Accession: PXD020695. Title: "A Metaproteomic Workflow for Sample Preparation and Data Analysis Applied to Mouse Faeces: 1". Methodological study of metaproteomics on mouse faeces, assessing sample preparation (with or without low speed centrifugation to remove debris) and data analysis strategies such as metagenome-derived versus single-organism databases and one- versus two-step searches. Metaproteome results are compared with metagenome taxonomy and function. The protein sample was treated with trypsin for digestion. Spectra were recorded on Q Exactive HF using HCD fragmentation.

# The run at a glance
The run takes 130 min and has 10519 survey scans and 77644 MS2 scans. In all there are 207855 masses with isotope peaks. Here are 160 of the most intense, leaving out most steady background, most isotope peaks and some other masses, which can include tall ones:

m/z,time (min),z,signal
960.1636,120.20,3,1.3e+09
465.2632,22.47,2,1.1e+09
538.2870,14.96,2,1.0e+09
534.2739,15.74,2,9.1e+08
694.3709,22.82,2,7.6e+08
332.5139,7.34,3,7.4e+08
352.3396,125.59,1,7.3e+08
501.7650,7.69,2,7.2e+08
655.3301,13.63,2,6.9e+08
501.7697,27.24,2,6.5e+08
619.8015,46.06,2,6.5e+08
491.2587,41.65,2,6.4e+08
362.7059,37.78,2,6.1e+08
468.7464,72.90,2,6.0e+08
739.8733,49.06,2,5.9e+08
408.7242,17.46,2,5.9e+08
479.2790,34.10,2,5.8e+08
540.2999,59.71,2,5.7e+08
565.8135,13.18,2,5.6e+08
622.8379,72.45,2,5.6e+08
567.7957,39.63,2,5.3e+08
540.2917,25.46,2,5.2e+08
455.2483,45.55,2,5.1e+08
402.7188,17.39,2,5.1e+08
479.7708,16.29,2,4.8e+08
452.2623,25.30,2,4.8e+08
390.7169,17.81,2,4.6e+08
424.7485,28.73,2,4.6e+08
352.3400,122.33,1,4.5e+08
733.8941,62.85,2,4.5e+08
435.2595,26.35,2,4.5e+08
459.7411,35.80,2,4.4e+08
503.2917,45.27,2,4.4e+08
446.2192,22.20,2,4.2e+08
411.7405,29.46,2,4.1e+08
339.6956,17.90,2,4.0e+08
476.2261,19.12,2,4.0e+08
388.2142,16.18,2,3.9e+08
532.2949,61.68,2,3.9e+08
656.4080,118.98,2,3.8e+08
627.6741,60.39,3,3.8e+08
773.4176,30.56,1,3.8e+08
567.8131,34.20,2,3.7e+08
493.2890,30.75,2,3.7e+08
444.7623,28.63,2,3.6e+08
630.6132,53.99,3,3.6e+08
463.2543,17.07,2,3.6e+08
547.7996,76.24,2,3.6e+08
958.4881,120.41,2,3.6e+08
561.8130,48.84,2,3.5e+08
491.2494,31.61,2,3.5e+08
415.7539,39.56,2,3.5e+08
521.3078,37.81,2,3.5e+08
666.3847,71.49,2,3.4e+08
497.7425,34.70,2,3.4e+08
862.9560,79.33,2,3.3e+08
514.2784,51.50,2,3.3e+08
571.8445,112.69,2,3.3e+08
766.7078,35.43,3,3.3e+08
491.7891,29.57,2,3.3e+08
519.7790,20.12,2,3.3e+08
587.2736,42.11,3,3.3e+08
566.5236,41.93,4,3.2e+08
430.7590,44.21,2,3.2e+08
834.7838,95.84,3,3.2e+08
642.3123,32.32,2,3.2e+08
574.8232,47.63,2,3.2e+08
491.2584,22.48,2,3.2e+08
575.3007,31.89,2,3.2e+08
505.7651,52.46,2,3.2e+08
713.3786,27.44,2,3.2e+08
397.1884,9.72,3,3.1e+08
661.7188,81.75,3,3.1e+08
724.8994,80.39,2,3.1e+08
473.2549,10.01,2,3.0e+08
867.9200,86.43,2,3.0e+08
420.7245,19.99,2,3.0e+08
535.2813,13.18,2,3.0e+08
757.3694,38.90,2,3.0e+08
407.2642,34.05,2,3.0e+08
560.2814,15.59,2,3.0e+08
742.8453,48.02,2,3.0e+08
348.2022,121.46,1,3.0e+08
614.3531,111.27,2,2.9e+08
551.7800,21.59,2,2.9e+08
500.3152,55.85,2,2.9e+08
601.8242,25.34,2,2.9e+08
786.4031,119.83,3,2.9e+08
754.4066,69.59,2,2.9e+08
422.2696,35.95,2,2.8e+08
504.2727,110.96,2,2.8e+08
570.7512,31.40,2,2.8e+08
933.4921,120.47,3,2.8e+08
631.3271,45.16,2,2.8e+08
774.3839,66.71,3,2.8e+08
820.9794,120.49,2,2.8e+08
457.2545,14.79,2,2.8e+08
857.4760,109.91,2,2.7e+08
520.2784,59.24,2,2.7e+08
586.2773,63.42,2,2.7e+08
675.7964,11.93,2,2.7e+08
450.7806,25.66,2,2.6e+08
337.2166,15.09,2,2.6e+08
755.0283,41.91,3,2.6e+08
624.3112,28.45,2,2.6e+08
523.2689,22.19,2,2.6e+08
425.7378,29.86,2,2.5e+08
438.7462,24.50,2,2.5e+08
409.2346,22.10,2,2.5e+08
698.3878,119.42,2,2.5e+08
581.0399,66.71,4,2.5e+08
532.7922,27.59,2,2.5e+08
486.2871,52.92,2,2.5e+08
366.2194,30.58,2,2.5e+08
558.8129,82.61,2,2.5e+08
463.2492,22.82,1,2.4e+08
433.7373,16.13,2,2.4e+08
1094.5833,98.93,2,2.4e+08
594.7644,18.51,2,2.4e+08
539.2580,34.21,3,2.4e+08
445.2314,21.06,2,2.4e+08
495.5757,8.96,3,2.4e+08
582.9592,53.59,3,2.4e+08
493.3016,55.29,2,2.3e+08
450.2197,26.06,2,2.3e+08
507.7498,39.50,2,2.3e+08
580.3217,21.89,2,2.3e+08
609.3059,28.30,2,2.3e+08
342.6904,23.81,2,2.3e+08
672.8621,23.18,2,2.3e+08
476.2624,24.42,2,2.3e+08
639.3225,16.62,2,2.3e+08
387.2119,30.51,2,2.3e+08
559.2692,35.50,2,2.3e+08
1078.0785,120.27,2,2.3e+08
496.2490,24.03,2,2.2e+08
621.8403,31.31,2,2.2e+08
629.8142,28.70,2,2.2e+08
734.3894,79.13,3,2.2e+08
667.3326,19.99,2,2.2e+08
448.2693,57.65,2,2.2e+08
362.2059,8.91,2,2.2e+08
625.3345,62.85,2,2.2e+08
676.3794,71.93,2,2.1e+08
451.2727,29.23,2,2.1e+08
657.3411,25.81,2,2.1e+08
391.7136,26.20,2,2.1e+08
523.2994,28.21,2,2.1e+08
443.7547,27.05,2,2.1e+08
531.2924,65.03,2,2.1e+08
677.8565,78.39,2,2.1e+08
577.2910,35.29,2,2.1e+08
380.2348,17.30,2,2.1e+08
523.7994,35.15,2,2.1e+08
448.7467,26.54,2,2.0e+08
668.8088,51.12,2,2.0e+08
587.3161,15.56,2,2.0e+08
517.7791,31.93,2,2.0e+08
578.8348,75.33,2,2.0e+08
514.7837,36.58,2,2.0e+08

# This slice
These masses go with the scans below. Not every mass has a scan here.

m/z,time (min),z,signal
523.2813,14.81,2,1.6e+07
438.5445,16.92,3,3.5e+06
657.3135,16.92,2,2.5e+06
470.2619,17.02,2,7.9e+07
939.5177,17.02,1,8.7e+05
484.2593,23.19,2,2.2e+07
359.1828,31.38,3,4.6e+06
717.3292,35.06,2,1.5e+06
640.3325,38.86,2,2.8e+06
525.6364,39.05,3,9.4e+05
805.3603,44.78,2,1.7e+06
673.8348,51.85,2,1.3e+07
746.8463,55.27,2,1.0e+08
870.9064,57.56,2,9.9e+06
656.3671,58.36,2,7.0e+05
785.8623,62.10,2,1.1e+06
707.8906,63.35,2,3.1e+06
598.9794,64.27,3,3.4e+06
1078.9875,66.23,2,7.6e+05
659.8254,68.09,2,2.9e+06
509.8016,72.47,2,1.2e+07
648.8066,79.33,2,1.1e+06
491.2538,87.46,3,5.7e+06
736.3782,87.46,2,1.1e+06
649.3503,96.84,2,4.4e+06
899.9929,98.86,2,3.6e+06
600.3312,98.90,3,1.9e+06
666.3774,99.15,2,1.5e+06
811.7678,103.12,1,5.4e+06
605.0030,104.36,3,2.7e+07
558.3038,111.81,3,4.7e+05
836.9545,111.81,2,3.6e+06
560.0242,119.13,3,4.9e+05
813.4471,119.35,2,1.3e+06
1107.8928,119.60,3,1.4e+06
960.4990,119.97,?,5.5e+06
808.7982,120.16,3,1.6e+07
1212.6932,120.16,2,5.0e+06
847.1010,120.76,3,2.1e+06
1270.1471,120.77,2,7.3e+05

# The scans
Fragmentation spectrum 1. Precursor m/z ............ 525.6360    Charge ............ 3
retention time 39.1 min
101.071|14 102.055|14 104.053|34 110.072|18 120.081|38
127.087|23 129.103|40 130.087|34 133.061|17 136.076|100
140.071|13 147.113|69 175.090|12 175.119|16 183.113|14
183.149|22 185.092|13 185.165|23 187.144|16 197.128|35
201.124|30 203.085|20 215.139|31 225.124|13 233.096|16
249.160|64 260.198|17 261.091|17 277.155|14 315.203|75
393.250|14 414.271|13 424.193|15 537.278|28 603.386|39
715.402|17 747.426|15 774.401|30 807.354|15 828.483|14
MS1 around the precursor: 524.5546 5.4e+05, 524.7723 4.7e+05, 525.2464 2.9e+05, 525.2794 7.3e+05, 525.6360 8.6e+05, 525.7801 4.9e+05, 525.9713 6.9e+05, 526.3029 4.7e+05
Putative IDs:
1. LSAHQPIITAEVPAK (confidence 0.99)
Fragment annotation: 147.113 is y1; 315.203 is y3; 414.271 is y4; 715.402 is y7; 828.483 is y8; 201.124 is b2; 537.278 is b5; 129.103 is y1-H2O; 130.087 is y1-NH3; 183.113 is b2-H2O; 424.193 is internal SAHQ; 101.071 is Imm-Q; 102.055 is Imm-E; 110.072 is Imm-H

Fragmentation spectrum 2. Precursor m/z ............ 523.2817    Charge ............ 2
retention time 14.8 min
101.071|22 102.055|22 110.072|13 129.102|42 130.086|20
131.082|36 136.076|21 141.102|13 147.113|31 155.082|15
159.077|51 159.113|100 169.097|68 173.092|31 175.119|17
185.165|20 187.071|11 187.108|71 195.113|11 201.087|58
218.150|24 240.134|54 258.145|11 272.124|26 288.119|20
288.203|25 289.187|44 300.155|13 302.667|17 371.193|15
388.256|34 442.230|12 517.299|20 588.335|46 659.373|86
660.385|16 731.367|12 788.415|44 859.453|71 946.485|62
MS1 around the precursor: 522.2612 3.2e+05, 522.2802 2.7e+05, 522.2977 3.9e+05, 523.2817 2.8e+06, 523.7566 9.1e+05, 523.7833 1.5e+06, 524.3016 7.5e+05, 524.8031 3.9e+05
Putative IDs:
1. VSAEAAEVAAK (confidence 0.99)
Fragment annotation: 147.113 is y1; 218.150 is y2; 289.187 is y3; 388.256 is y4; 517.299 is y5; 588.335 is y6; 659.373 is y7; 788.415 is y8; 859.453 is y9; 946.485 is y10; 187.108 is b2; 258.145 is b3; 129.102 is y1-H2O; 130.086 is y1-NH3; 169.097 is b2-H2O; 240.134 is b3-H2O; 159.113 is a2; 131.082 is internal SA-CO; 159.077 is internal SA; 173.092 is internal AE-CO; 201.087 is internal AE; 272.124 is internal AEA; 288.119 is internal SAE; 300.155 is internal AEV; 371.193 is internal AAEV; 102.055 is Imm-E

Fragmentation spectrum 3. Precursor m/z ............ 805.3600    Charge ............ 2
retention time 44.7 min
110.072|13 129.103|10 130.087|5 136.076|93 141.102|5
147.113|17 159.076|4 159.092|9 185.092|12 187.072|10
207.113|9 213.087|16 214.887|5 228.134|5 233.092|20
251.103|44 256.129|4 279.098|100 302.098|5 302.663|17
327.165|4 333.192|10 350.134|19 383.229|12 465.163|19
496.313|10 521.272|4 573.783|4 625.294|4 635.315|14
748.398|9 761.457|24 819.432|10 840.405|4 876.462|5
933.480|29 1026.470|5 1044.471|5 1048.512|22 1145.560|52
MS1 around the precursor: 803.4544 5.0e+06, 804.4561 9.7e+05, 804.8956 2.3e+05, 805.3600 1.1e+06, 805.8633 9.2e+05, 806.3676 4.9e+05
Putative IDs:
1. YDADPDGGAINSTWK (confidence 0.99)
Fragment annotation: 147.113 is y1; 333.192 is y2; 521.272 is y4; 635.315 is y5; 748.398 is y6; 819.432 is y7; 876.462 is y8; 933.480 is y9; 1048.512 is y10; 1145.560 is y11; 279.098 is b2; 350.134 is b3; 465.163 is b4; 129.103 is y1-H2O; 130.087 is y1-NH3; 251.103 is a2; 159.076 is internal DA-CO; 185.092 is internal DP-CO; 187.072 is internal DA; 213.087 is internal DP; 228.134 is internal IN; 302.098 is internal DAD; 136.076 is Imm-Y; 159.092 is Imm-W

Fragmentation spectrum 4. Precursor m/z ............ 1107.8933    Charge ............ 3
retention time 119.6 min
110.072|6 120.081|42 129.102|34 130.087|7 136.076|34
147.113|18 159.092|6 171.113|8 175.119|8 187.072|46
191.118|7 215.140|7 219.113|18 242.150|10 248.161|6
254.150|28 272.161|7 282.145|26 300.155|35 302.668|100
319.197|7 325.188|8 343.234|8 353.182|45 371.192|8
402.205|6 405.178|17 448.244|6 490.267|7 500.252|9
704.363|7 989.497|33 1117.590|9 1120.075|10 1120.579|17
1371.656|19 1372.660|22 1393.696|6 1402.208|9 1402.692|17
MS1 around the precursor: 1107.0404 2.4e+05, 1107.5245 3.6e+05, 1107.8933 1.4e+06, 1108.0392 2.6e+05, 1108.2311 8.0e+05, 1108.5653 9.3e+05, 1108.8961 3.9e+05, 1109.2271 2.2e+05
Putative IDs:
1. EGIAFSNSYINYQFTGLNAIKPEMIAEATK as its M+1 isotope (confidence 0.70)
2. EGIAFSN[+0.9840]SYINYQFTGLNAIKPEMIAEATK (confidence 0.10)
Fragment annotation (best match): 147.113 is y1; 248.161 is y2; 319.197 is y3; 448.244 is y4; 989.497 is y9; 1117.590 is y10; 1120.075 is y20^2; 1402.208 is y25^2; 187.072 is b2; 300.155 is b3; 371.192 is b4; 129.102 is y1-H2O; 130.087 is y1-NH3; 1393.696 is y25-NH3^2; 282.145 is b3-H2O; 353.182 is b4-H2O; 500.252 is b5-H2O; 272.161 is a3; 171.113 is internal GI; 191.118 is internal AF-CO; 219.113 is internal AF; 242.150 is internal GIA; 120.081 is Imm-F; 136.076 is Imm-Y; 1120.579 is y20^2+i

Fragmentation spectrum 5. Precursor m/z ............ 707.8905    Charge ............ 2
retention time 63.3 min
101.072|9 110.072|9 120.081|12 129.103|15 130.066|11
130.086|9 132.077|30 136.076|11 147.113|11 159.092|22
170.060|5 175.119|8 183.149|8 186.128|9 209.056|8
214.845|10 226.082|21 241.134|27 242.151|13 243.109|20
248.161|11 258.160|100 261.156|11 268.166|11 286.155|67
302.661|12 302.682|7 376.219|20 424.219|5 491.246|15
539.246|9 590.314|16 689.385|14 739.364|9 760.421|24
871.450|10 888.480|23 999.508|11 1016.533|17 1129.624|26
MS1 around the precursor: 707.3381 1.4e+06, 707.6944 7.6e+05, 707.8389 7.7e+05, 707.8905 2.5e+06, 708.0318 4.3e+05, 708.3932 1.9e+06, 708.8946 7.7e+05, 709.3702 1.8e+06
Putative IDs:
1. WVIQQAVVDGATK (confidence 0.99)
Fragment annotation: 147.113 is y1; 248.161 is y2; 376.219 is y4; 491.246 is y5; 590.314 is y6; 689.385 is y7; 760.421 is y8; 888.480 is y9; 1016.533 is y10; 1129.624 is y11; 286.155 is b2; 129.103 is y1-H2O; 130.086 is y1-NH3; 871.450 is y9-NH3; 999.508 is y10-NH3; 258.160 is a2; 242.151 is internal IQ; 101.072 is Imm-Q; 159.092 is Imm-W

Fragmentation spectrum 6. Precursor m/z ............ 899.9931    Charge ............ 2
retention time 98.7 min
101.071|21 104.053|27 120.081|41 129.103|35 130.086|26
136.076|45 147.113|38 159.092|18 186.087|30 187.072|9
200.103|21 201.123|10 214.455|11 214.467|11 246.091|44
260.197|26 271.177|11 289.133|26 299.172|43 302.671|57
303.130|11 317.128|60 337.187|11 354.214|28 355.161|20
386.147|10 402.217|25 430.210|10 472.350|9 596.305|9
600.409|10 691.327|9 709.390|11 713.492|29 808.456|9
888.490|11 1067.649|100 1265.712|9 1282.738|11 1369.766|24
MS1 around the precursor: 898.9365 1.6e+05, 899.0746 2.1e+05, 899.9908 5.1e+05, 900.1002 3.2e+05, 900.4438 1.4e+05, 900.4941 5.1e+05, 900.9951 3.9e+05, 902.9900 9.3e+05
Putative IDs:
1. MGGALSNTPAADLGAIVIK (confidence 0.99)
Fragment annotation: 147.113 is y1; 260.197 is y2; 472.350 is y4; 600.409 is y6; 713.492 is y7; 1067.649 is y11; 1282.738 is y13; 1369.766 is y14; 246.091 is b3; 317.128 is b4; 430.210 is b5; 129.103 is y1-H2O; 130.086 is y1-NH3; 1265.712 is y13-NH3; 289.133 is a4; 402.217 is a5; 186.087 is internal GGA; 187.072 is internal AD; 201.123 is internal LS; 299.172 is internal GGAL; 303.130 is internal SNT; 355.161 is internal PAAD; 104.053 is Imm-M

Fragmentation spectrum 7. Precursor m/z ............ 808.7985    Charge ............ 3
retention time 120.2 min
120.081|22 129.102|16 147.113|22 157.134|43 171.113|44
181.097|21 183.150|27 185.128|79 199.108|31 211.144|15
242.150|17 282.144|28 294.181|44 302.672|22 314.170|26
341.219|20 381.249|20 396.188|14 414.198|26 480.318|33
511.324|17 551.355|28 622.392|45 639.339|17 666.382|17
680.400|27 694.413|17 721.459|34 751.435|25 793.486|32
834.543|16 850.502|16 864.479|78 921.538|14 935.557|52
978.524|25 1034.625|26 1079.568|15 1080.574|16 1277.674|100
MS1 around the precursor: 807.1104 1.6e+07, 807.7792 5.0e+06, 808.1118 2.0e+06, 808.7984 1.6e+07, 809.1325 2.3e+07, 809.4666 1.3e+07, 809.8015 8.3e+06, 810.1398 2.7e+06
Putative IDs:
1. IAEPIGVIAAIVPTTNPTSTAIFK (confidence 0.98)
Fragment annotation: 147.113 is y1; 294.181 is y2; 666.382 is y6; 864.479 is y8; 978.524 is y9; 1079.568 is y10; 1277.674 is y12; 639.339 is y12^2; 185.128 is b2; 314.170 is b3; 680.400 is b7; 793.486 is b8; 935.557 is b10; 129.102 is y1-H2O; 157.134 is a2; 171.113 is internal IG; 181.097 is internal PT-H2O; 183.150 is internal PI-CO; 199.108 is internal PT; 211.144 is internal PI; 341.219 is internal GVIA; 381.249 is internal AIVP; 414.198 is internal PTTN; 480.318 is internal PIGVI; 551.355 is internal PIGVIA; 120.081 is Imm-F; 1080.574 is y10+i

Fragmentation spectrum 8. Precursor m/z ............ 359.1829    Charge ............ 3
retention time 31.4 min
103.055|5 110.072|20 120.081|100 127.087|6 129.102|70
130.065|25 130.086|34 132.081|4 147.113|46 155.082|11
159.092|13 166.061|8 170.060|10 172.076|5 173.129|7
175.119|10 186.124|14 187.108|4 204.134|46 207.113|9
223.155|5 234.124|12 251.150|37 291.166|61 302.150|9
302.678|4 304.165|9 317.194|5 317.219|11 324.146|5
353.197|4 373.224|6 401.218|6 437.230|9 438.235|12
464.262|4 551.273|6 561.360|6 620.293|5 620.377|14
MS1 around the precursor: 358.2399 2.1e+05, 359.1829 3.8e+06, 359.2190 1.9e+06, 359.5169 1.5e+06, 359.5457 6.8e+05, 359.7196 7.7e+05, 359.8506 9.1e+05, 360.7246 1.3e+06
Putative IDs:
1. LHWNSFSGK (confidence 0.98)
Fragment annotation: 147.113 is y1; 204.134 is y2; 291.166 is y3; 438.235 is y4; 251.150 is b2; 437.230 is b3; 551.273 is b4; 129.102 is y1-H2O; 130.086 is y1-NH3; 186.124 is y2-H2O; 187.108 is y2-NH3; 620.293 is b5-H2O; 223.155 is a2; 324.146 is internal HW; 110.072 is Imm-H; 120.081 is Imm-F; 159.092 is Imm-W

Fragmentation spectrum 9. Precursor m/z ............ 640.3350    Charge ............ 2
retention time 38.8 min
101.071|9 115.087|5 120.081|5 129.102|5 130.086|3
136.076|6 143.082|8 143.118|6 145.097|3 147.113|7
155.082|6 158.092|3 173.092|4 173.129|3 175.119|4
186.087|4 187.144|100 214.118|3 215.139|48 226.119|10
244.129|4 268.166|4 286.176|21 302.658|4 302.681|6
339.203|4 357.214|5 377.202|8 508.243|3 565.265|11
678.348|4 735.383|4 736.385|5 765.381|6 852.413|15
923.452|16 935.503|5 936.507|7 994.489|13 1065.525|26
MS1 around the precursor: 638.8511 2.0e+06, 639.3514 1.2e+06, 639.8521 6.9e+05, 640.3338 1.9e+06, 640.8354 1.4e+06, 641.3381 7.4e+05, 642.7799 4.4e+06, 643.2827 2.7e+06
Putative IDs:
1. TLAAASSLGM[+15.9949]AE[+14.0157]K (confidence 0.90)
Fragment annotation: 147.113 is y1; 508.243 is y4; 565.265 is y5; 678.348 is y6; 765.381 is y7; 852.413 is y8; 923.452 is y9; 994.489 is y10; 1065.525 is y11; 215.139 is b2; 286.176 is b3; 357.214 is b4; 129.102 is y1-H2O; 130.086 is y1-NH3; 268.166 is b3-H2O; 339.203 is b4-H2O; 187.144 is a2; 115.087 is internal AA-CO; 143.082 is internal AA; 214.118 is internal AAA

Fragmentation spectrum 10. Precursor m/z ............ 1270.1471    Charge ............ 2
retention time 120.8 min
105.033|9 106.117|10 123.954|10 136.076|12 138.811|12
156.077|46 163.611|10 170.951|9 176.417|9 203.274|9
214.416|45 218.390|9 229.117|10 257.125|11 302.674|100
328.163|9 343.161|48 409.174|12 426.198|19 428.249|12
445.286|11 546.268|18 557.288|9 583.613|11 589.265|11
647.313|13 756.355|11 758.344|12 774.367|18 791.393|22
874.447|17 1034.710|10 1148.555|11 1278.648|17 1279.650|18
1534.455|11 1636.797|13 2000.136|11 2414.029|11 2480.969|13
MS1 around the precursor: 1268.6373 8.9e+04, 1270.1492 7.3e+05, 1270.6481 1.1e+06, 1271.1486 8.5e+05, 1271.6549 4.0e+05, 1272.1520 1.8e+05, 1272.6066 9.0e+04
Putative IDs:
1. IDNLTYAIDEIGFSIVQTFAATH (confidence 0.99)
Fragment annotation: 156.077 is y1; 257.125 is y2; 328.163 is y3; 546.268 is y5; 647.313 is y6; 874.447 is y8; 1278.648 is y12; 229.117 is b2; 343.161 is b3; 557.288 is b5; 791.393 is b7; 1148.555 is b10; 758.344 is y7-NH3; 774.367 is b7-NH3; 428.249 is internal SIVQ; 136.076 is Imm-Y; 1279.650 is y12+i

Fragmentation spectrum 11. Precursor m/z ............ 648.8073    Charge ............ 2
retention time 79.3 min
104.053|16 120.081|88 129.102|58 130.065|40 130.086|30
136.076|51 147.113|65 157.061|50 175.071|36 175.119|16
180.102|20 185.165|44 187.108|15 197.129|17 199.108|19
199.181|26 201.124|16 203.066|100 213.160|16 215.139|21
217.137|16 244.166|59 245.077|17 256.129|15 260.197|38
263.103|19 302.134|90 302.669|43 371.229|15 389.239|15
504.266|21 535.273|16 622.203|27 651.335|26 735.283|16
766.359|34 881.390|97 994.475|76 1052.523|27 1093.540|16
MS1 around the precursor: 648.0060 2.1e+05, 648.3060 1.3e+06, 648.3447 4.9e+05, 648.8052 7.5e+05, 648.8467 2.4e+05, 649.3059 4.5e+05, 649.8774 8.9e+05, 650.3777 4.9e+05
Putative IDs:
1. SDVLDDFDEIK as its M+1 isotope (confidence 0.99)
Fragment annotation: 147.113 is y1; 260.197 is y2; 389.239 is y3; 504.266 is y4; 651.335 is y5; 766.359 is y6; 881.390 is y7; 994.475 is y8; 1093.540 is y9; 203.066 is b2; 302.134 is b3; 129.102 is y1-H2O; 130.086 is y1-NH3; 371.229 is y3-H2O; 175.071 is a2; 185.165 is internal VL-CO; 213.160 is internal VL; 245.077 is internal DE; 263.103 is internal DF; 120.081 is Imm-F

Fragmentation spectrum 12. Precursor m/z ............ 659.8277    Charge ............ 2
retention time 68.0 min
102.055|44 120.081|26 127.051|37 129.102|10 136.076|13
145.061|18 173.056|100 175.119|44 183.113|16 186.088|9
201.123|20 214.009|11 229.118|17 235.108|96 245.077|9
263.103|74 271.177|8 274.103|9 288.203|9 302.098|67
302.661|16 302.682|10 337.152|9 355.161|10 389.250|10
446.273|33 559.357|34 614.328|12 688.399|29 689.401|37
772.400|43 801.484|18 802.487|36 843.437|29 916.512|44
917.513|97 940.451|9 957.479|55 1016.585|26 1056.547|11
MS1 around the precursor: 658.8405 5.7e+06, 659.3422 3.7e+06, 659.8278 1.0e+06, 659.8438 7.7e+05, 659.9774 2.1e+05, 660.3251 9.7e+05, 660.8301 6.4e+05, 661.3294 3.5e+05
Putative IDs: no reliable match

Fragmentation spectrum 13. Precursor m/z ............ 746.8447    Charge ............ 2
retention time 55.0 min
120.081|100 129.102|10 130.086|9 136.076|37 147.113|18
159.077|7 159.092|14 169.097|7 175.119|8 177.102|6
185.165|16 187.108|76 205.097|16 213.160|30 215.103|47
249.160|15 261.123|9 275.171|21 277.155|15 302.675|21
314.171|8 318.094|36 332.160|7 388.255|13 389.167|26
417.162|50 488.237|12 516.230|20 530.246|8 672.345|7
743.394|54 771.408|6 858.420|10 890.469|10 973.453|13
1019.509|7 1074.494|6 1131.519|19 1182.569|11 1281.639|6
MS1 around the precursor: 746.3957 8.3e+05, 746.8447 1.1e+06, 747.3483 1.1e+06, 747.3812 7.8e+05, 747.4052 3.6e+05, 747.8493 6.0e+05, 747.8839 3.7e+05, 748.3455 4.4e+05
Putative IDs:
1. DVFGTDDPEAIGEK (confidence 0.99)
Fragment annotation: 147.113 is y1; 743.394 is y7; 858.420 is y8; 973.453 is y9; 1074.494 is y10; 1131.519 is y11; 215.103 is b2; 129.102 is y1-H2O; 130.086 is y1-NH3; 187.108 is a2; 159.077 is internal GT; 177.102 is internal FG-CO; 205.097 is internal FG; 314.171 is internal EAI; 120.081 is Imm-F

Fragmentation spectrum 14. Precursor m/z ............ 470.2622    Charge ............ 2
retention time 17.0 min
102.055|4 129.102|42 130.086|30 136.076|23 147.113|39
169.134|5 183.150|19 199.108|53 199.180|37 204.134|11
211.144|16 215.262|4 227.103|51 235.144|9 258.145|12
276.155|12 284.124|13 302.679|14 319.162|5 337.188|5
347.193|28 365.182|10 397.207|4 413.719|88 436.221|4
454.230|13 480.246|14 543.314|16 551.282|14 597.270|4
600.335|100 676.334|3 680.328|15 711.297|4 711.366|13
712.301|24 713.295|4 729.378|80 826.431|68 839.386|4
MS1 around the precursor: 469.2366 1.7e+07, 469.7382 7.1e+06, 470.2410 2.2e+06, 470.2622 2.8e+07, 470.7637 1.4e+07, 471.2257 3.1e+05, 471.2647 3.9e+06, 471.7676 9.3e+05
Putative IDs:
1. IPEGPVAEK (confidence 0.98)
Fragment annotation: 147.113 is y1; 276.155 is y2; 347.193 is y3; 543.314 is y5; 600.335 is y6; 729.378 is y7; 826.431 is y8; 413.719 is y8^2; 211.144 is b2; 397.207 is b4; 129.102 is y1-H2O; 130.086 is y1-NH3; 258.145 is y2-H2O; 711.366 is y7-H2O; 183.150 is a2; 199.108 is internal PE-CO; 227.103 is internal PE; 284.124 is internal PEG; 480.246 is internal PEGPV; 551.282 is internal PEGPVA; 102.055 is Imm-E

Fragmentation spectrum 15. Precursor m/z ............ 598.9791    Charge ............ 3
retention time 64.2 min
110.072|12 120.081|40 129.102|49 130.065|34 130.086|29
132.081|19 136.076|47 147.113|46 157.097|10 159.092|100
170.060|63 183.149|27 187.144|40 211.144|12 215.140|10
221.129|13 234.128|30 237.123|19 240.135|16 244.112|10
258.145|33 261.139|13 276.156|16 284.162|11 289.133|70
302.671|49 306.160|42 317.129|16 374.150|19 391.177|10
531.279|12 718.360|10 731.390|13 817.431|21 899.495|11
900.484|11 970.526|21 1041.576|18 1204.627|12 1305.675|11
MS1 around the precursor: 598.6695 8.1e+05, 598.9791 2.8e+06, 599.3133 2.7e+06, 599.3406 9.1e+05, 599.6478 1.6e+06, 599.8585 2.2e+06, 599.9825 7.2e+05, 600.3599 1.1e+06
Putative IDs:
1. WFGVTYAADRPGVVEK (confidence 0.99)
Fragment annotation: 147.113 is y1; 276.156 is y2; 899.495 is y8; 970.526 is y9; 1041.576 is y10; 1204.627 is y11; 1305.675 is y12; 731.390 is y14^2; 391.177 is b3; 129.102 is y1-H2O; 130.086 is y1-NH3; 258.145 is y2-H2O; 306.160 is a2; 157.097 is internal GV; 120.081 is Imm-F; 136.076 is Imm-Y; 159.092 is Imm-W

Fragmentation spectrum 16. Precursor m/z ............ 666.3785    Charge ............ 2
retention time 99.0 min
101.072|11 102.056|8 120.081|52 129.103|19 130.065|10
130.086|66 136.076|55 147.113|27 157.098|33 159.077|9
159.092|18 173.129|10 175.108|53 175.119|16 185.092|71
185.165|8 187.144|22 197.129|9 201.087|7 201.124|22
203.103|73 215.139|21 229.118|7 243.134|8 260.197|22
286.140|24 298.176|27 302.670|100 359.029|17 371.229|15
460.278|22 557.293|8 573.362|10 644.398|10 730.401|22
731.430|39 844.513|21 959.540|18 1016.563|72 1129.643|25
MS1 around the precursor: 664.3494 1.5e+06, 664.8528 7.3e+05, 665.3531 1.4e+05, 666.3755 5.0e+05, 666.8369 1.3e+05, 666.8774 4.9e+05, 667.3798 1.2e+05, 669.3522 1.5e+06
Putative IDs:
1. TTLGDLSALAELK (confidence 0.99)
Fragment annotation: 147.113 is y1; 260.197 is y2; 460.278 is y4; 573.362 is y5; 644.398 is y6; 731.430 is y7; 844.513 is y8; 959.540 is y9; 1016.563 is y10; 1129.643 is y11; 203.103 is b2; 129.103 is y1-H2O; 130.086 is y1-NH3; 371.229 is y3-H2O; 185.092 is b2-H2O; 298.176 is b3-H2O; 175.108 is a2; 159.077 is internal SA; 173.129 is internal LS-CO; 187.144 is internal TL-CO; 197.129 is internal TL-H2O; 201.087 is internal AE; 201.124 is internal LS; 215.139 is internal TL; 229.118 is internal DL; 243.134 is internal EL; 286.140 is internal LGD; 102.056 is Imm-E

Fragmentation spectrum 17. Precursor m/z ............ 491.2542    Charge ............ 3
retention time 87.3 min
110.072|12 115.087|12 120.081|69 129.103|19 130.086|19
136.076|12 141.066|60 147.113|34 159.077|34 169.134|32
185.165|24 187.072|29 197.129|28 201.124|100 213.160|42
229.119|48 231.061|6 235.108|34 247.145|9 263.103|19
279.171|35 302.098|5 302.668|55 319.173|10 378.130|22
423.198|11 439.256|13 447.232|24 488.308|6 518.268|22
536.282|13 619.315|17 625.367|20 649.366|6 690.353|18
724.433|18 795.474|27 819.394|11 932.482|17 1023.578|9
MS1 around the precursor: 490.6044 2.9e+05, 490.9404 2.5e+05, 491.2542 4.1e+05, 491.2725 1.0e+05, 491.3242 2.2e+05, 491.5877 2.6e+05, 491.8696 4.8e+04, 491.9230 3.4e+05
Putative IDs:
1. ADDFDLAVHDLIK (confidence 0.99)
Fragment annotation: 147.113 is y1; 488.308 is y4; 625.367 is y5; 724.433 is y6; 795.474 is y7; 1023.578 is y9; 187.072 is b2; 302.098 is b3; 129.103 is y1-H2O; 130.086 is y1-NH3; 159.077 is a2; 378.130 is internal DDF; 423.198 is internal AVHD; 110.072 is Imm-H; 120.081 is Imm-F

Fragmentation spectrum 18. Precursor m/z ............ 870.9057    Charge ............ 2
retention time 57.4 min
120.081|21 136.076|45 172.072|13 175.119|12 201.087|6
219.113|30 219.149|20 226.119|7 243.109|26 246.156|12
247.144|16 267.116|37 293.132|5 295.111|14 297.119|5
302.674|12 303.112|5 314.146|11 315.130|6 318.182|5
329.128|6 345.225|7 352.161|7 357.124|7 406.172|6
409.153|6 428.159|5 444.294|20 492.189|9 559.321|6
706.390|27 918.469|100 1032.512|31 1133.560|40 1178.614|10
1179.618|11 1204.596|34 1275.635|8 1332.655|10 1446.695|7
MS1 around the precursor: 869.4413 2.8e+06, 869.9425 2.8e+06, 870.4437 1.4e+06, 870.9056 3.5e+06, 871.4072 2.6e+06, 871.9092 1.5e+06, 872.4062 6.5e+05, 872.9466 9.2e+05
Putative IDs:
1. YMNGAATNPDFDVVAR (confidence 0.99)
Fragment annotation: 175.119 is y1; 246.156 is y2; 345.225 is y3; 444.294 is y4; 559.321 is y5; 706.390 is y6; 918.469 is y8; 1032.512 is y9; 1133.560 is y10; 1204.596 is y11; 1275.635 is y12; 1332.655 is y13; 1446.695 is y14; 295.111 is b2; 409.153 is b3; 267.116 is a2; 172.072 is internal NG; 243.109 is internal NGA; 303.112 is internal MNG; 314.146 is internal NGAA; 120.081 is Imm-F; 136.076 is Imm-Y

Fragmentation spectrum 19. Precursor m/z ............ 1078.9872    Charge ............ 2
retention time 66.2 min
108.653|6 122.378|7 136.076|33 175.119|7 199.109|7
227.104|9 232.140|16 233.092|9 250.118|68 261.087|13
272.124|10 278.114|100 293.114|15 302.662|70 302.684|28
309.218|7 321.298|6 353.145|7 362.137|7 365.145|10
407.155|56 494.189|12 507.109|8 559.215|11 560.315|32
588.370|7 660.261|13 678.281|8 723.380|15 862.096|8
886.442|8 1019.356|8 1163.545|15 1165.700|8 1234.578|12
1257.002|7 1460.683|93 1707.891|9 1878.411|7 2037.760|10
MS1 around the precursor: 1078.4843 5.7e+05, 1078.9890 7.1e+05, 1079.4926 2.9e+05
Putative IDs:
1. NYESTTPEAYNYYSGALGR as its M+1 isotope (confidence 0.99)
Fragment annotation: 175.119 is y1; 232.140 is y2; 560.315 is y6; 723.380 is y7; 886.442 is y8; 1163.545 is y10; 1234.578 is y11; 1460.683 is y13; 278.114 is b2; 407.155 is b3; 494.189 is b4; 261.087 is b2-NH3; 250.118 is a2; 199.109 is internal TP; 227.104 is internal PE; 293.114 is internal YE; 136.076 is Imm-Y

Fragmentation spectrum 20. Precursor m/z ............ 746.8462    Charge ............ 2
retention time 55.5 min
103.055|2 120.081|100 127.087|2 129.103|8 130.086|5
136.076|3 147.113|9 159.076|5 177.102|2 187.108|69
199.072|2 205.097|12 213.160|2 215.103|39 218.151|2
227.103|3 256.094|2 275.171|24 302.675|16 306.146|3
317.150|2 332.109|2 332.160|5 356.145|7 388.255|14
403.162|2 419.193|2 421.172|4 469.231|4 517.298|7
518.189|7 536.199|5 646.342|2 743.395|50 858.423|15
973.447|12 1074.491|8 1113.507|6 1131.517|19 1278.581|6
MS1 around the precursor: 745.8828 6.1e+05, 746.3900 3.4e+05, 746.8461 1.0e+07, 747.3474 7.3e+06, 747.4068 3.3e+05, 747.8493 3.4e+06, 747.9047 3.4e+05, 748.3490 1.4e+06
The same precursor as scan 13. Recurring here: scan 13's b2, y1, y7, y8, y9, y10 and y11.
Putative IDs:
1. DVFGTDDPEAIGEK (confidence 0.99)
Fragment annotation: 147.113 is y1; 517.298 is y5; 646.342 is y6; 743.395 is y7; 858.423 is y8; 973.447 is y9; 1074.491 is y10; 1131.517 is y11; 1278.581 is y12; 215.103 is b2; 419.193 is b4; 129.103 is y1-H2O; 130.086 is y1-NH3; 1113.507 is y11-H2O; 187.108 is a2; 159.076 is internal GT; 177.102 is internal FG-CO; 205.097 is internal FG; 227.103 is internal PE; 306.146 is internal FGT; 332.109 is internal TDD; 421.172 is internal FGTD; 120.081 is Imm-F

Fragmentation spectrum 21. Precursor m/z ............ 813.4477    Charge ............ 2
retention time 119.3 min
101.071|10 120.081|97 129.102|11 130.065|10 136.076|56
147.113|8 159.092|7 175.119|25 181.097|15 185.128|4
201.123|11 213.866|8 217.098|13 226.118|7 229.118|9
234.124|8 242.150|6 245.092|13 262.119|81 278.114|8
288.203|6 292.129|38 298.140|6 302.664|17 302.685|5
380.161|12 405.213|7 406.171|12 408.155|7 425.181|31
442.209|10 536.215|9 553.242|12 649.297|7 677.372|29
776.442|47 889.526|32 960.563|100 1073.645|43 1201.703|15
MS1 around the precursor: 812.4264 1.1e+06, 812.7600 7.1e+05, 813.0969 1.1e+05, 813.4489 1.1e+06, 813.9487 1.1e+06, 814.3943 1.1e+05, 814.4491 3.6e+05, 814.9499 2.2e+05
Putative IDs:
1. FNYQIAIVNQFLR (confidence 0.99)
Fragment annotation: 175.119 is y1; 288.203 is y2; 677.372 is y5; 776.442 is y6; 889.526 is y7; 960.563 is y8; 1073.645 is y9; 1201.703 is y10; 262.119 is b2; 425.181 is b3; 553.242 is b4; 245.092 is b2-NH3; 408.155 is b3-NH3; 536.215 is b4-NH3; 649.297 is b5-NH3; 234.124 is a2; 185.128 is internal IA; 242.150 is internal QI; 278.114 is internal NY; 292.129 is internal YQ; 405.213 is internal YQI; 406.171 is internal NYQ; 101.071 is Imm-Q; 120.081 is Imm-F; 136.076 is Imm-Y

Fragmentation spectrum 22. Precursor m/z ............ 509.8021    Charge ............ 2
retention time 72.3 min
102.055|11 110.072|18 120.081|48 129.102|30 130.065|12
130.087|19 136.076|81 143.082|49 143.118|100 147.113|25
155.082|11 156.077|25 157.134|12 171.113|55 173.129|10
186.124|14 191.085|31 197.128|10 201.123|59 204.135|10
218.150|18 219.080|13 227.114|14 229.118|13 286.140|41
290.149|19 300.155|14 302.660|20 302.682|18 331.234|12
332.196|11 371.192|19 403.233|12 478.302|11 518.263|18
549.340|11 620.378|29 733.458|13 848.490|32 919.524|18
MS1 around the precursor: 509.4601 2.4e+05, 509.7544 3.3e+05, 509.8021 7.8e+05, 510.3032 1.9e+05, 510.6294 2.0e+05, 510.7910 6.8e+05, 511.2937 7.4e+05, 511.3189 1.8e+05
Putative IDs:
1. VADIAAFIAK (confidence 0.99)
Fragment annotation: 147.113 is y1; 218.150 is y2; 331.234 is y3; 478.302 is y4; 549.340 is y5; 620.378 is y6; 733.458 is y7; 848.490 is y8; 919.524 is y9; 171.113 is b2; 286.140 is b3; 129.102 is y1-H2O; 130.087 is y1-NH3; 201.123 is y2-NH3; 143.118 is a2; 143.082 is internal AA; 229.118 is internal DI; 290.149 is internal AAF; 300.155 is internal ADI; 332.196 is internal AFI; 371.192 is internal ADIA; 403.233 is internal IAAF; 120.081 is Imm-F

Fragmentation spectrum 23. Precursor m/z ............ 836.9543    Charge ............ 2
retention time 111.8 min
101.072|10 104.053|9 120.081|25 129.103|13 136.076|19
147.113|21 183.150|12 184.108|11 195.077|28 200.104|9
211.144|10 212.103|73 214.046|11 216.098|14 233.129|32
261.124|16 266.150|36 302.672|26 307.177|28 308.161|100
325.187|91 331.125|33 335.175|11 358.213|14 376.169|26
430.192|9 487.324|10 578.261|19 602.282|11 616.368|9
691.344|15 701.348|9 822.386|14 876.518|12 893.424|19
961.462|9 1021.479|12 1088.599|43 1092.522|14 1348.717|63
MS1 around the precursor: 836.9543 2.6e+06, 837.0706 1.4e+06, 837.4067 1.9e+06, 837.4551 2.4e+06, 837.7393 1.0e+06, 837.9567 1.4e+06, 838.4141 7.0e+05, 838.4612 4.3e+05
Putative IDs:
1. NPLPYPDFLEVQLK (confidence 0.99)
Fragment annotation: 147.113 is y1; 487.324 is y4; 616.368 is y5; 876.518 is y7; 1088.599 is y9; 1348.717 is y11; 212.103 is b2; 325.187 is b3; 129.103 is y1-H2O; 195.077 is b2-NH3; 307.177 is b3-H2O; 308.161 is b3-NH3; 184.108 is a2; 183.150 is internal PL-CO; 211.144 is internal PL; 233.129 is internal PY-CO; 261.124 is internal PY; 602.282 is internal PDFLE; 701.348 is internal PDFLEV; 101.072 is Imm-Q; 120.081 is Imm-F; 136.076 is Imm-Y

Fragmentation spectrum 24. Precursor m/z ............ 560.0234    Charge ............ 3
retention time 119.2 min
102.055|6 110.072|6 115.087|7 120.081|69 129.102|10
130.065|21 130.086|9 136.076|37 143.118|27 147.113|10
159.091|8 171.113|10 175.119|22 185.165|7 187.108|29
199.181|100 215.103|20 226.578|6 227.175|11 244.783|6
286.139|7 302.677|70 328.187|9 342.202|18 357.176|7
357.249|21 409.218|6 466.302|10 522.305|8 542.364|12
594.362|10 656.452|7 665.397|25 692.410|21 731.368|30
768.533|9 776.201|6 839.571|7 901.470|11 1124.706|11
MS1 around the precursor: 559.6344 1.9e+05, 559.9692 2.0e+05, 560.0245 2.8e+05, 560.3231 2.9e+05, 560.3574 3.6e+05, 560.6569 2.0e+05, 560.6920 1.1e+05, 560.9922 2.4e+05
Putative IDs:
1. LLDVIGDLALIGKPIK (confidence 0.99)
Fragment annotation: 147.113 is y1; 357.249 is y3; 542.364 is y5; 768.533 is y7; 839.571 is y8; 1124.706 is y11; 227.175 is b2; 342.202 is b3; 129.102 is y1-H2O; 130.086 is y1-NH3; 199.181 is a2; 286.139 is internal IGD; 328.187 is internal LDV; 357.176 is internal GDLA

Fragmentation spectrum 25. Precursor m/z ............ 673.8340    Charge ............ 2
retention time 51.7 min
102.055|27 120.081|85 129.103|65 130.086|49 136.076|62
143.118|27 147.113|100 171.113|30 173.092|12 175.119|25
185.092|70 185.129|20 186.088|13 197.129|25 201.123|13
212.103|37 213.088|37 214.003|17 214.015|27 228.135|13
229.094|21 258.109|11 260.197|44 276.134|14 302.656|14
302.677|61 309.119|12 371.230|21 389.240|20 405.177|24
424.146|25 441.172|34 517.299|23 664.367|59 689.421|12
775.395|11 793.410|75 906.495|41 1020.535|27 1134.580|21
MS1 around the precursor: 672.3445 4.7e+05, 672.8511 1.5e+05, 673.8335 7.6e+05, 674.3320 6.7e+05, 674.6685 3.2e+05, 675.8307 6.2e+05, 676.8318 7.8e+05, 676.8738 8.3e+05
Putative IDs:
1. DPNNLEFQEIK (confidence 0.99)
Fragment annotation: 147.113 is y1; 260.197 is y2; 389.240 is y3; 517.299 is y4; 664.367 is y5; 793.410 is y6; 906.495 is y7; 1020.535 is y8; 1134.580 is y9; 213.088 is b2; 441.172 is b4; 129.103 is y1-H2O; 130.086 is y1-NH3; 371.230 is y3-H2O; 775.395 is y6-H2O; 309.119 is b3-H2O; 424.146 is b4-NH3; 185.092 is a2; 212.103 is internal PN; 228.135 is internal NL; 229.094 is internal NN; 258.109 is internal QE; 276.134 is internal FQ; 405.177 is internal EFQ; 102.055 is Imm-E; 120.081 is Imm-F

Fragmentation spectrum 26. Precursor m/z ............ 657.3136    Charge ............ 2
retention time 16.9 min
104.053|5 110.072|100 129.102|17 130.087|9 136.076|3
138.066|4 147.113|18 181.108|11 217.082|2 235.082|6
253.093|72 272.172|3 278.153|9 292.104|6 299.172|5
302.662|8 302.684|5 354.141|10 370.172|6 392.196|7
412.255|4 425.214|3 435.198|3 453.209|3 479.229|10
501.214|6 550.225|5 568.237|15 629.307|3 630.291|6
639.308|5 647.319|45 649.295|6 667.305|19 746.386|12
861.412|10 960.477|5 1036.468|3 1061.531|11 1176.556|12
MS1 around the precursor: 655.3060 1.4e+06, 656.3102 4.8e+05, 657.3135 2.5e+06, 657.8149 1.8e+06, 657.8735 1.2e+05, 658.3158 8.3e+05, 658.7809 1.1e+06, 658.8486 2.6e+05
Putative IDs:
1. HDTVDVPASNMK (confidence 0.99)
Fragment annotation: 147.113 is y1; 278.153 is y2; 392.196 is y3; 479.229 is y4; 647.319 is y6; 746.386 is y7; 861.412 is y8; 960.477 is y9; 1061.531 is y10; 1176.556 is y11; 253.093 is b2; 354.141 is b3; 453.209 is b4; 568.237 is b5; 667.305 is b6; 1036.468 is b10; 129.102 is y1-H2O; 130.087 is y1-NH3; 629.307 is y6-H2O; 630.291 is y6-NH3; 235.082 is b2-H2O; 435.198 is b4-H2O; 550.225 is b5-H2O; 649.295 is b6-H2O; 425.214 is a4; 639.308 is a6; 217.082 is internal DT; 370.172 is internal PASN; 501.214 is internal PASNM; 104.053 is Imm-M; 110.072 is Imm-H

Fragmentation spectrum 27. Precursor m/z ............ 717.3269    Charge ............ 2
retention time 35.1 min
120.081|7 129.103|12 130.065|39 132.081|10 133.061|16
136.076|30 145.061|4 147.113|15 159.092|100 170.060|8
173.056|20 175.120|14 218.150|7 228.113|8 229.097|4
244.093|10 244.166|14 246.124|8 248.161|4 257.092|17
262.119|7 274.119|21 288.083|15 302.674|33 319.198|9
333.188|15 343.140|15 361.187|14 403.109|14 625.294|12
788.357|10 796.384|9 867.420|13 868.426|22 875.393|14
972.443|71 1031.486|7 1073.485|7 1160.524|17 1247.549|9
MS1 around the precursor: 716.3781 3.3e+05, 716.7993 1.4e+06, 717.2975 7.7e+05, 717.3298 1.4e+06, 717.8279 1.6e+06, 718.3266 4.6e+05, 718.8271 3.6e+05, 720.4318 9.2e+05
Putative IDs:
1. WSSTPSYYEGTR (confidence 0.90)
Fragment annotation: 175.120 is y1; 333.188 is y3; 625.294 is y5; 788.357 is y6; 875.393 is y7; 972.443 is y8; 1073.485 is y9; 1160.524 is y10; 1247.549 is y11; 274.119 is b2; 343.140 is b3-H2O; 246.124 is a2; 136.076 is Imm-Y; 159.092 is Imm-W

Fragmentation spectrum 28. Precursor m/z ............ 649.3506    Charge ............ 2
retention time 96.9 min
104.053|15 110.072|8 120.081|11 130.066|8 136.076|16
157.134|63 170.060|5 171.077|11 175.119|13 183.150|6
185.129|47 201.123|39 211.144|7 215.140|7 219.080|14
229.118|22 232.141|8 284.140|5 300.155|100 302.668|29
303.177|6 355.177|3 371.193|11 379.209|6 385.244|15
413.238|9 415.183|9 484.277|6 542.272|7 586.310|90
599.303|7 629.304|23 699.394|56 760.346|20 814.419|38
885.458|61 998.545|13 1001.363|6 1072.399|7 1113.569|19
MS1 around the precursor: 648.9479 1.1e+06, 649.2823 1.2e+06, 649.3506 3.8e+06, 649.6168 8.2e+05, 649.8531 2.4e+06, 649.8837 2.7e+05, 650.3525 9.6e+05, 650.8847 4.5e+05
Putative IDs:
1. ALDIADIPWAGR (confidence 0.99)
Fragment annotation: 175.119 is y1; 232.141 is y2; 303.177 is y3; 586.310 is y5; 699.394 is y6; 814.419 is y7; 885.458 is y8; 998.545 is y9; 1113.569 is y10; 185.129 is b2; 300.155 is b3; 413.238 is b4; 484.277 is b5; 599.303 is b6; 157.134 is a2; 385.244 is a4; 183.150 is internal IP-CO; 201.123 is internal LD-CO; 211.144 is internal IP; 229.118 is internal LD; 284.140 is internal PW; 355.177 is internal PWA; 415.183 is internal DIAD

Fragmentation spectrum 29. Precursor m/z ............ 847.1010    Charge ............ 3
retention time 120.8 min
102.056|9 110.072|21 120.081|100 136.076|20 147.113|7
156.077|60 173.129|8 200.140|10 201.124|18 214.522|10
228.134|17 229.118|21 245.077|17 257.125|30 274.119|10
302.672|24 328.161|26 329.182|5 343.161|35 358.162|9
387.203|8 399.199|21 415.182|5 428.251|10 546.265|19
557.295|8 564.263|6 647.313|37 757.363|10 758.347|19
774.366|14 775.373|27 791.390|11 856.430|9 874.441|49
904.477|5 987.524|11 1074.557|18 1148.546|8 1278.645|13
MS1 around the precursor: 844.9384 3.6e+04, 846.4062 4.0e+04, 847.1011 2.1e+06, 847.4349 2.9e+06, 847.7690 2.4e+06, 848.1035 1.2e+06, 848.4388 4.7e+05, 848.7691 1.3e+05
Same neutral mass as scan 10, in a different charge state and at about the same time. Shared peaks include scan 10's b10, y1, y2, y3, y5, y6, y8 and y12.
Putative IDs:
1. IDNLTYAIDEIGFSIVQTFAATH (confidence 0.99)
Fragment annotation: 156.077 is y1; 257.125 is y2; 328.161 is y3; 399.199 is y4; 546.265 is y5; 647.313 is y6; 775.373 is y7; 874.441 is y8; 987.524 is y9; 1074.557 is y10; 1278.645 is y12; 229.118 is b2; 343.161 is b3; 557.295 is b5; 791.390 is b7; 904.477 is b8; 1148.546 is b10; 757.363 is y7-H2O; 758.347 is y7-NH3; 856.430 is y8-H2O; 774.366 is b7-NH3; 201.124 is a2; 200.140 is internal NL-CO; 228.134 is internal NL; 245.077 is internal DE; 329.182 is internal NLT; 358.162 is internal IDE; 415.182 is internal DEIG; 428.251 is internal SIVQ; 102.056 is Imm-E; 110.072 is Imm-H; 120.081 is Imm-F; 136.076 is Imm-Y

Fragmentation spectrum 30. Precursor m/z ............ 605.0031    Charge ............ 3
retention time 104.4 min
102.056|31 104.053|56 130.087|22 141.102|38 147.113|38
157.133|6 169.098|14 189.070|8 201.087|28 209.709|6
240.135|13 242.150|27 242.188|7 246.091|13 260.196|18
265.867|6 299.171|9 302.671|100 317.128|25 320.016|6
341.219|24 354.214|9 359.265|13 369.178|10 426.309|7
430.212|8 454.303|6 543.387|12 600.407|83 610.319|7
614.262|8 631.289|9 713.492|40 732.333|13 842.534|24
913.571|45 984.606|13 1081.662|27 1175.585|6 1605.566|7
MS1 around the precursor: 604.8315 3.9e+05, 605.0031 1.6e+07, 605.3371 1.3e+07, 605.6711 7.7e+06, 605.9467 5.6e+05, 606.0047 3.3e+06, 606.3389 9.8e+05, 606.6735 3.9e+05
Putative IDs: unidentified

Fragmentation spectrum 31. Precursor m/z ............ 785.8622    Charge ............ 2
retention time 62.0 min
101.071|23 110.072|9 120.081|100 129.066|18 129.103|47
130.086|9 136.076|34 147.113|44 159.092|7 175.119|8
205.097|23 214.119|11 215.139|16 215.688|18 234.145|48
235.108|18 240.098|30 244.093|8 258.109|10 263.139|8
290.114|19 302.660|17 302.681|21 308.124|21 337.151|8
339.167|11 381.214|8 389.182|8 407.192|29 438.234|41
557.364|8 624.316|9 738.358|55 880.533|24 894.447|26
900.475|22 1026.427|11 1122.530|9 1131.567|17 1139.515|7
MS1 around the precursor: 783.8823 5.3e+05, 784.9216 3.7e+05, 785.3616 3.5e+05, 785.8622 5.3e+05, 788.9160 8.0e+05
Putative IDs:
1. FGDQNNGVGGWGFSK as its M+1 isotope (confidence 0.99)
Fragment annotation: 147.113 is y1; 234.145 is y2; 381.214 is y3; 438.234 is y4; 624.316 is y5; 738.358 is y7; 894.447 is y9; 1122.530 is y11; 205.097 is b2; 129.103 is y1-H2O; 130.086 is y1-NH3; 214.119 is internal GVG; 235.108 is internal FS; 244.093 is internal DQ; 101.071 is Imm-Q; 120.081 is Imm-F; 159.092 is Imm-W

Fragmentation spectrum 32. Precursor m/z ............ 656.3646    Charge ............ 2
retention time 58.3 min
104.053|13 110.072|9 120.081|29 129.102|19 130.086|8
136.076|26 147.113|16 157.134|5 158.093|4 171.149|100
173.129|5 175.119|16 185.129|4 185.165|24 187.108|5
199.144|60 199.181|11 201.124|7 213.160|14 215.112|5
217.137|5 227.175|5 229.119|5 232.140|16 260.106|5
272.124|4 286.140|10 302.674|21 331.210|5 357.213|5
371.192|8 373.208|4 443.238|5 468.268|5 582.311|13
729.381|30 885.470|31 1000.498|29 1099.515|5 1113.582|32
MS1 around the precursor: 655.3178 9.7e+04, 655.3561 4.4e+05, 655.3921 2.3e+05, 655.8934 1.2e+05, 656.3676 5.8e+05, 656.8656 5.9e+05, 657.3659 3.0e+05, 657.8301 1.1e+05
Putative IDs:
1. VVLDGVFNHVGR (confidence 0.99)
Fragment annotation: 175.119 is y1; 232.140 is y2; 331.210 is y3; 468.268 is y4; 582.311 is y5; 729.381 is y6; 885.470 is y8; 443.238 is y8^2; 1000.498 is y9; 1113.582 is y10; 199.144 is b2; 158.093 is y1-NH3; 215.112 is y2-NH3; 171.149 is a2; 185.165 is internal VL-CO; 201.124 is internal LD-CO; 213.160 is internal VL; 229.119 is internal LD; 272.124 is internal DGV; 286.140 is internal LDG; 110.072 is Imm-H; 120.081 is Imm-F

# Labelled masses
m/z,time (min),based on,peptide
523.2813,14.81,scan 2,VSAEAAEVAAK
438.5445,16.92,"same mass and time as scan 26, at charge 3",HDTVDVPASNMK
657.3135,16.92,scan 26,HDTVDVPASNMK
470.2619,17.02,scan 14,IPEGPVAEK
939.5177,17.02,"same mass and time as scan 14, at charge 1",IPEGPVAEK
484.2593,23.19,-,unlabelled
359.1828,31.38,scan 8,LHWNSFSGK
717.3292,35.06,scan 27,WSSTPSYYEGTR
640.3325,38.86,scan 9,TLAAASSLGM[+15.9949]AE[+14.0157]K
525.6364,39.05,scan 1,LSAHQPIITAEVPAK
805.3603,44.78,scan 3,YDADPDGGAINSTWK
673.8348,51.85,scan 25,DPNNLEFQEIK
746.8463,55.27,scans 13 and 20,DVFGTDDPEAIGEK
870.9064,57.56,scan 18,YMNGAATNPDFDVVAR
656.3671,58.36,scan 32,VVLDGVFNHVGR
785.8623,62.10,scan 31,FGDQNNGVGGWGFSK as its M+1 isotope
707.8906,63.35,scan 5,WVIQQAVVDGATK
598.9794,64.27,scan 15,WFGVTYAADRPGVVEK
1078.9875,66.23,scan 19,NYESTTPEAYNYYSGALGR as its M+1 isotope
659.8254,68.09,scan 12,unlabelled
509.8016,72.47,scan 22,VADIAAFIAK
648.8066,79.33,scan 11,SDVLDDFDEIK as its M+1 isotope
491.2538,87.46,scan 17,ADDFDLAVHDLIK
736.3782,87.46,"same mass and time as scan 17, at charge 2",ADDFDLAVHDLIK
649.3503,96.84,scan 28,ALDIADIPWAGR
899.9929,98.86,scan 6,MGGALSNTPAADLGAIVIK
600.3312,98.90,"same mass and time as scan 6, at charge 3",MGGALSNTPAADLGAIVIK
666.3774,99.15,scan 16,TTLGDLSALAELK
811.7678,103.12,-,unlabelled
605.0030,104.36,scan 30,unlabelled
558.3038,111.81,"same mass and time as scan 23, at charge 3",NPLPYPDFLEVQLK
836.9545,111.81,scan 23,NPLPYPDFLEVQLK
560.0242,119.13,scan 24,LLDVIGDLALIGKPIK
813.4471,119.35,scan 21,FNYQIAIVNQFLR
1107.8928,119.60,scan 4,EGIAFSNSYINYQFTGLNAIKPEMIAEATK as its M+1 isotope (uncertain)
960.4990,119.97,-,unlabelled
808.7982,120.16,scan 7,IAEPIGVIAAIVPTTNPTSTAIFK
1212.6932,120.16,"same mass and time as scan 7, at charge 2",IAEPIGVIAAIVPTTNPTSTAIFK
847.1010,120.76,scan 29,IDNLTYAIDEIGFSIVQTFAATH
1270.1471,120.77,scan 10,IDNLTYAIDEIGFSIVQTFAATH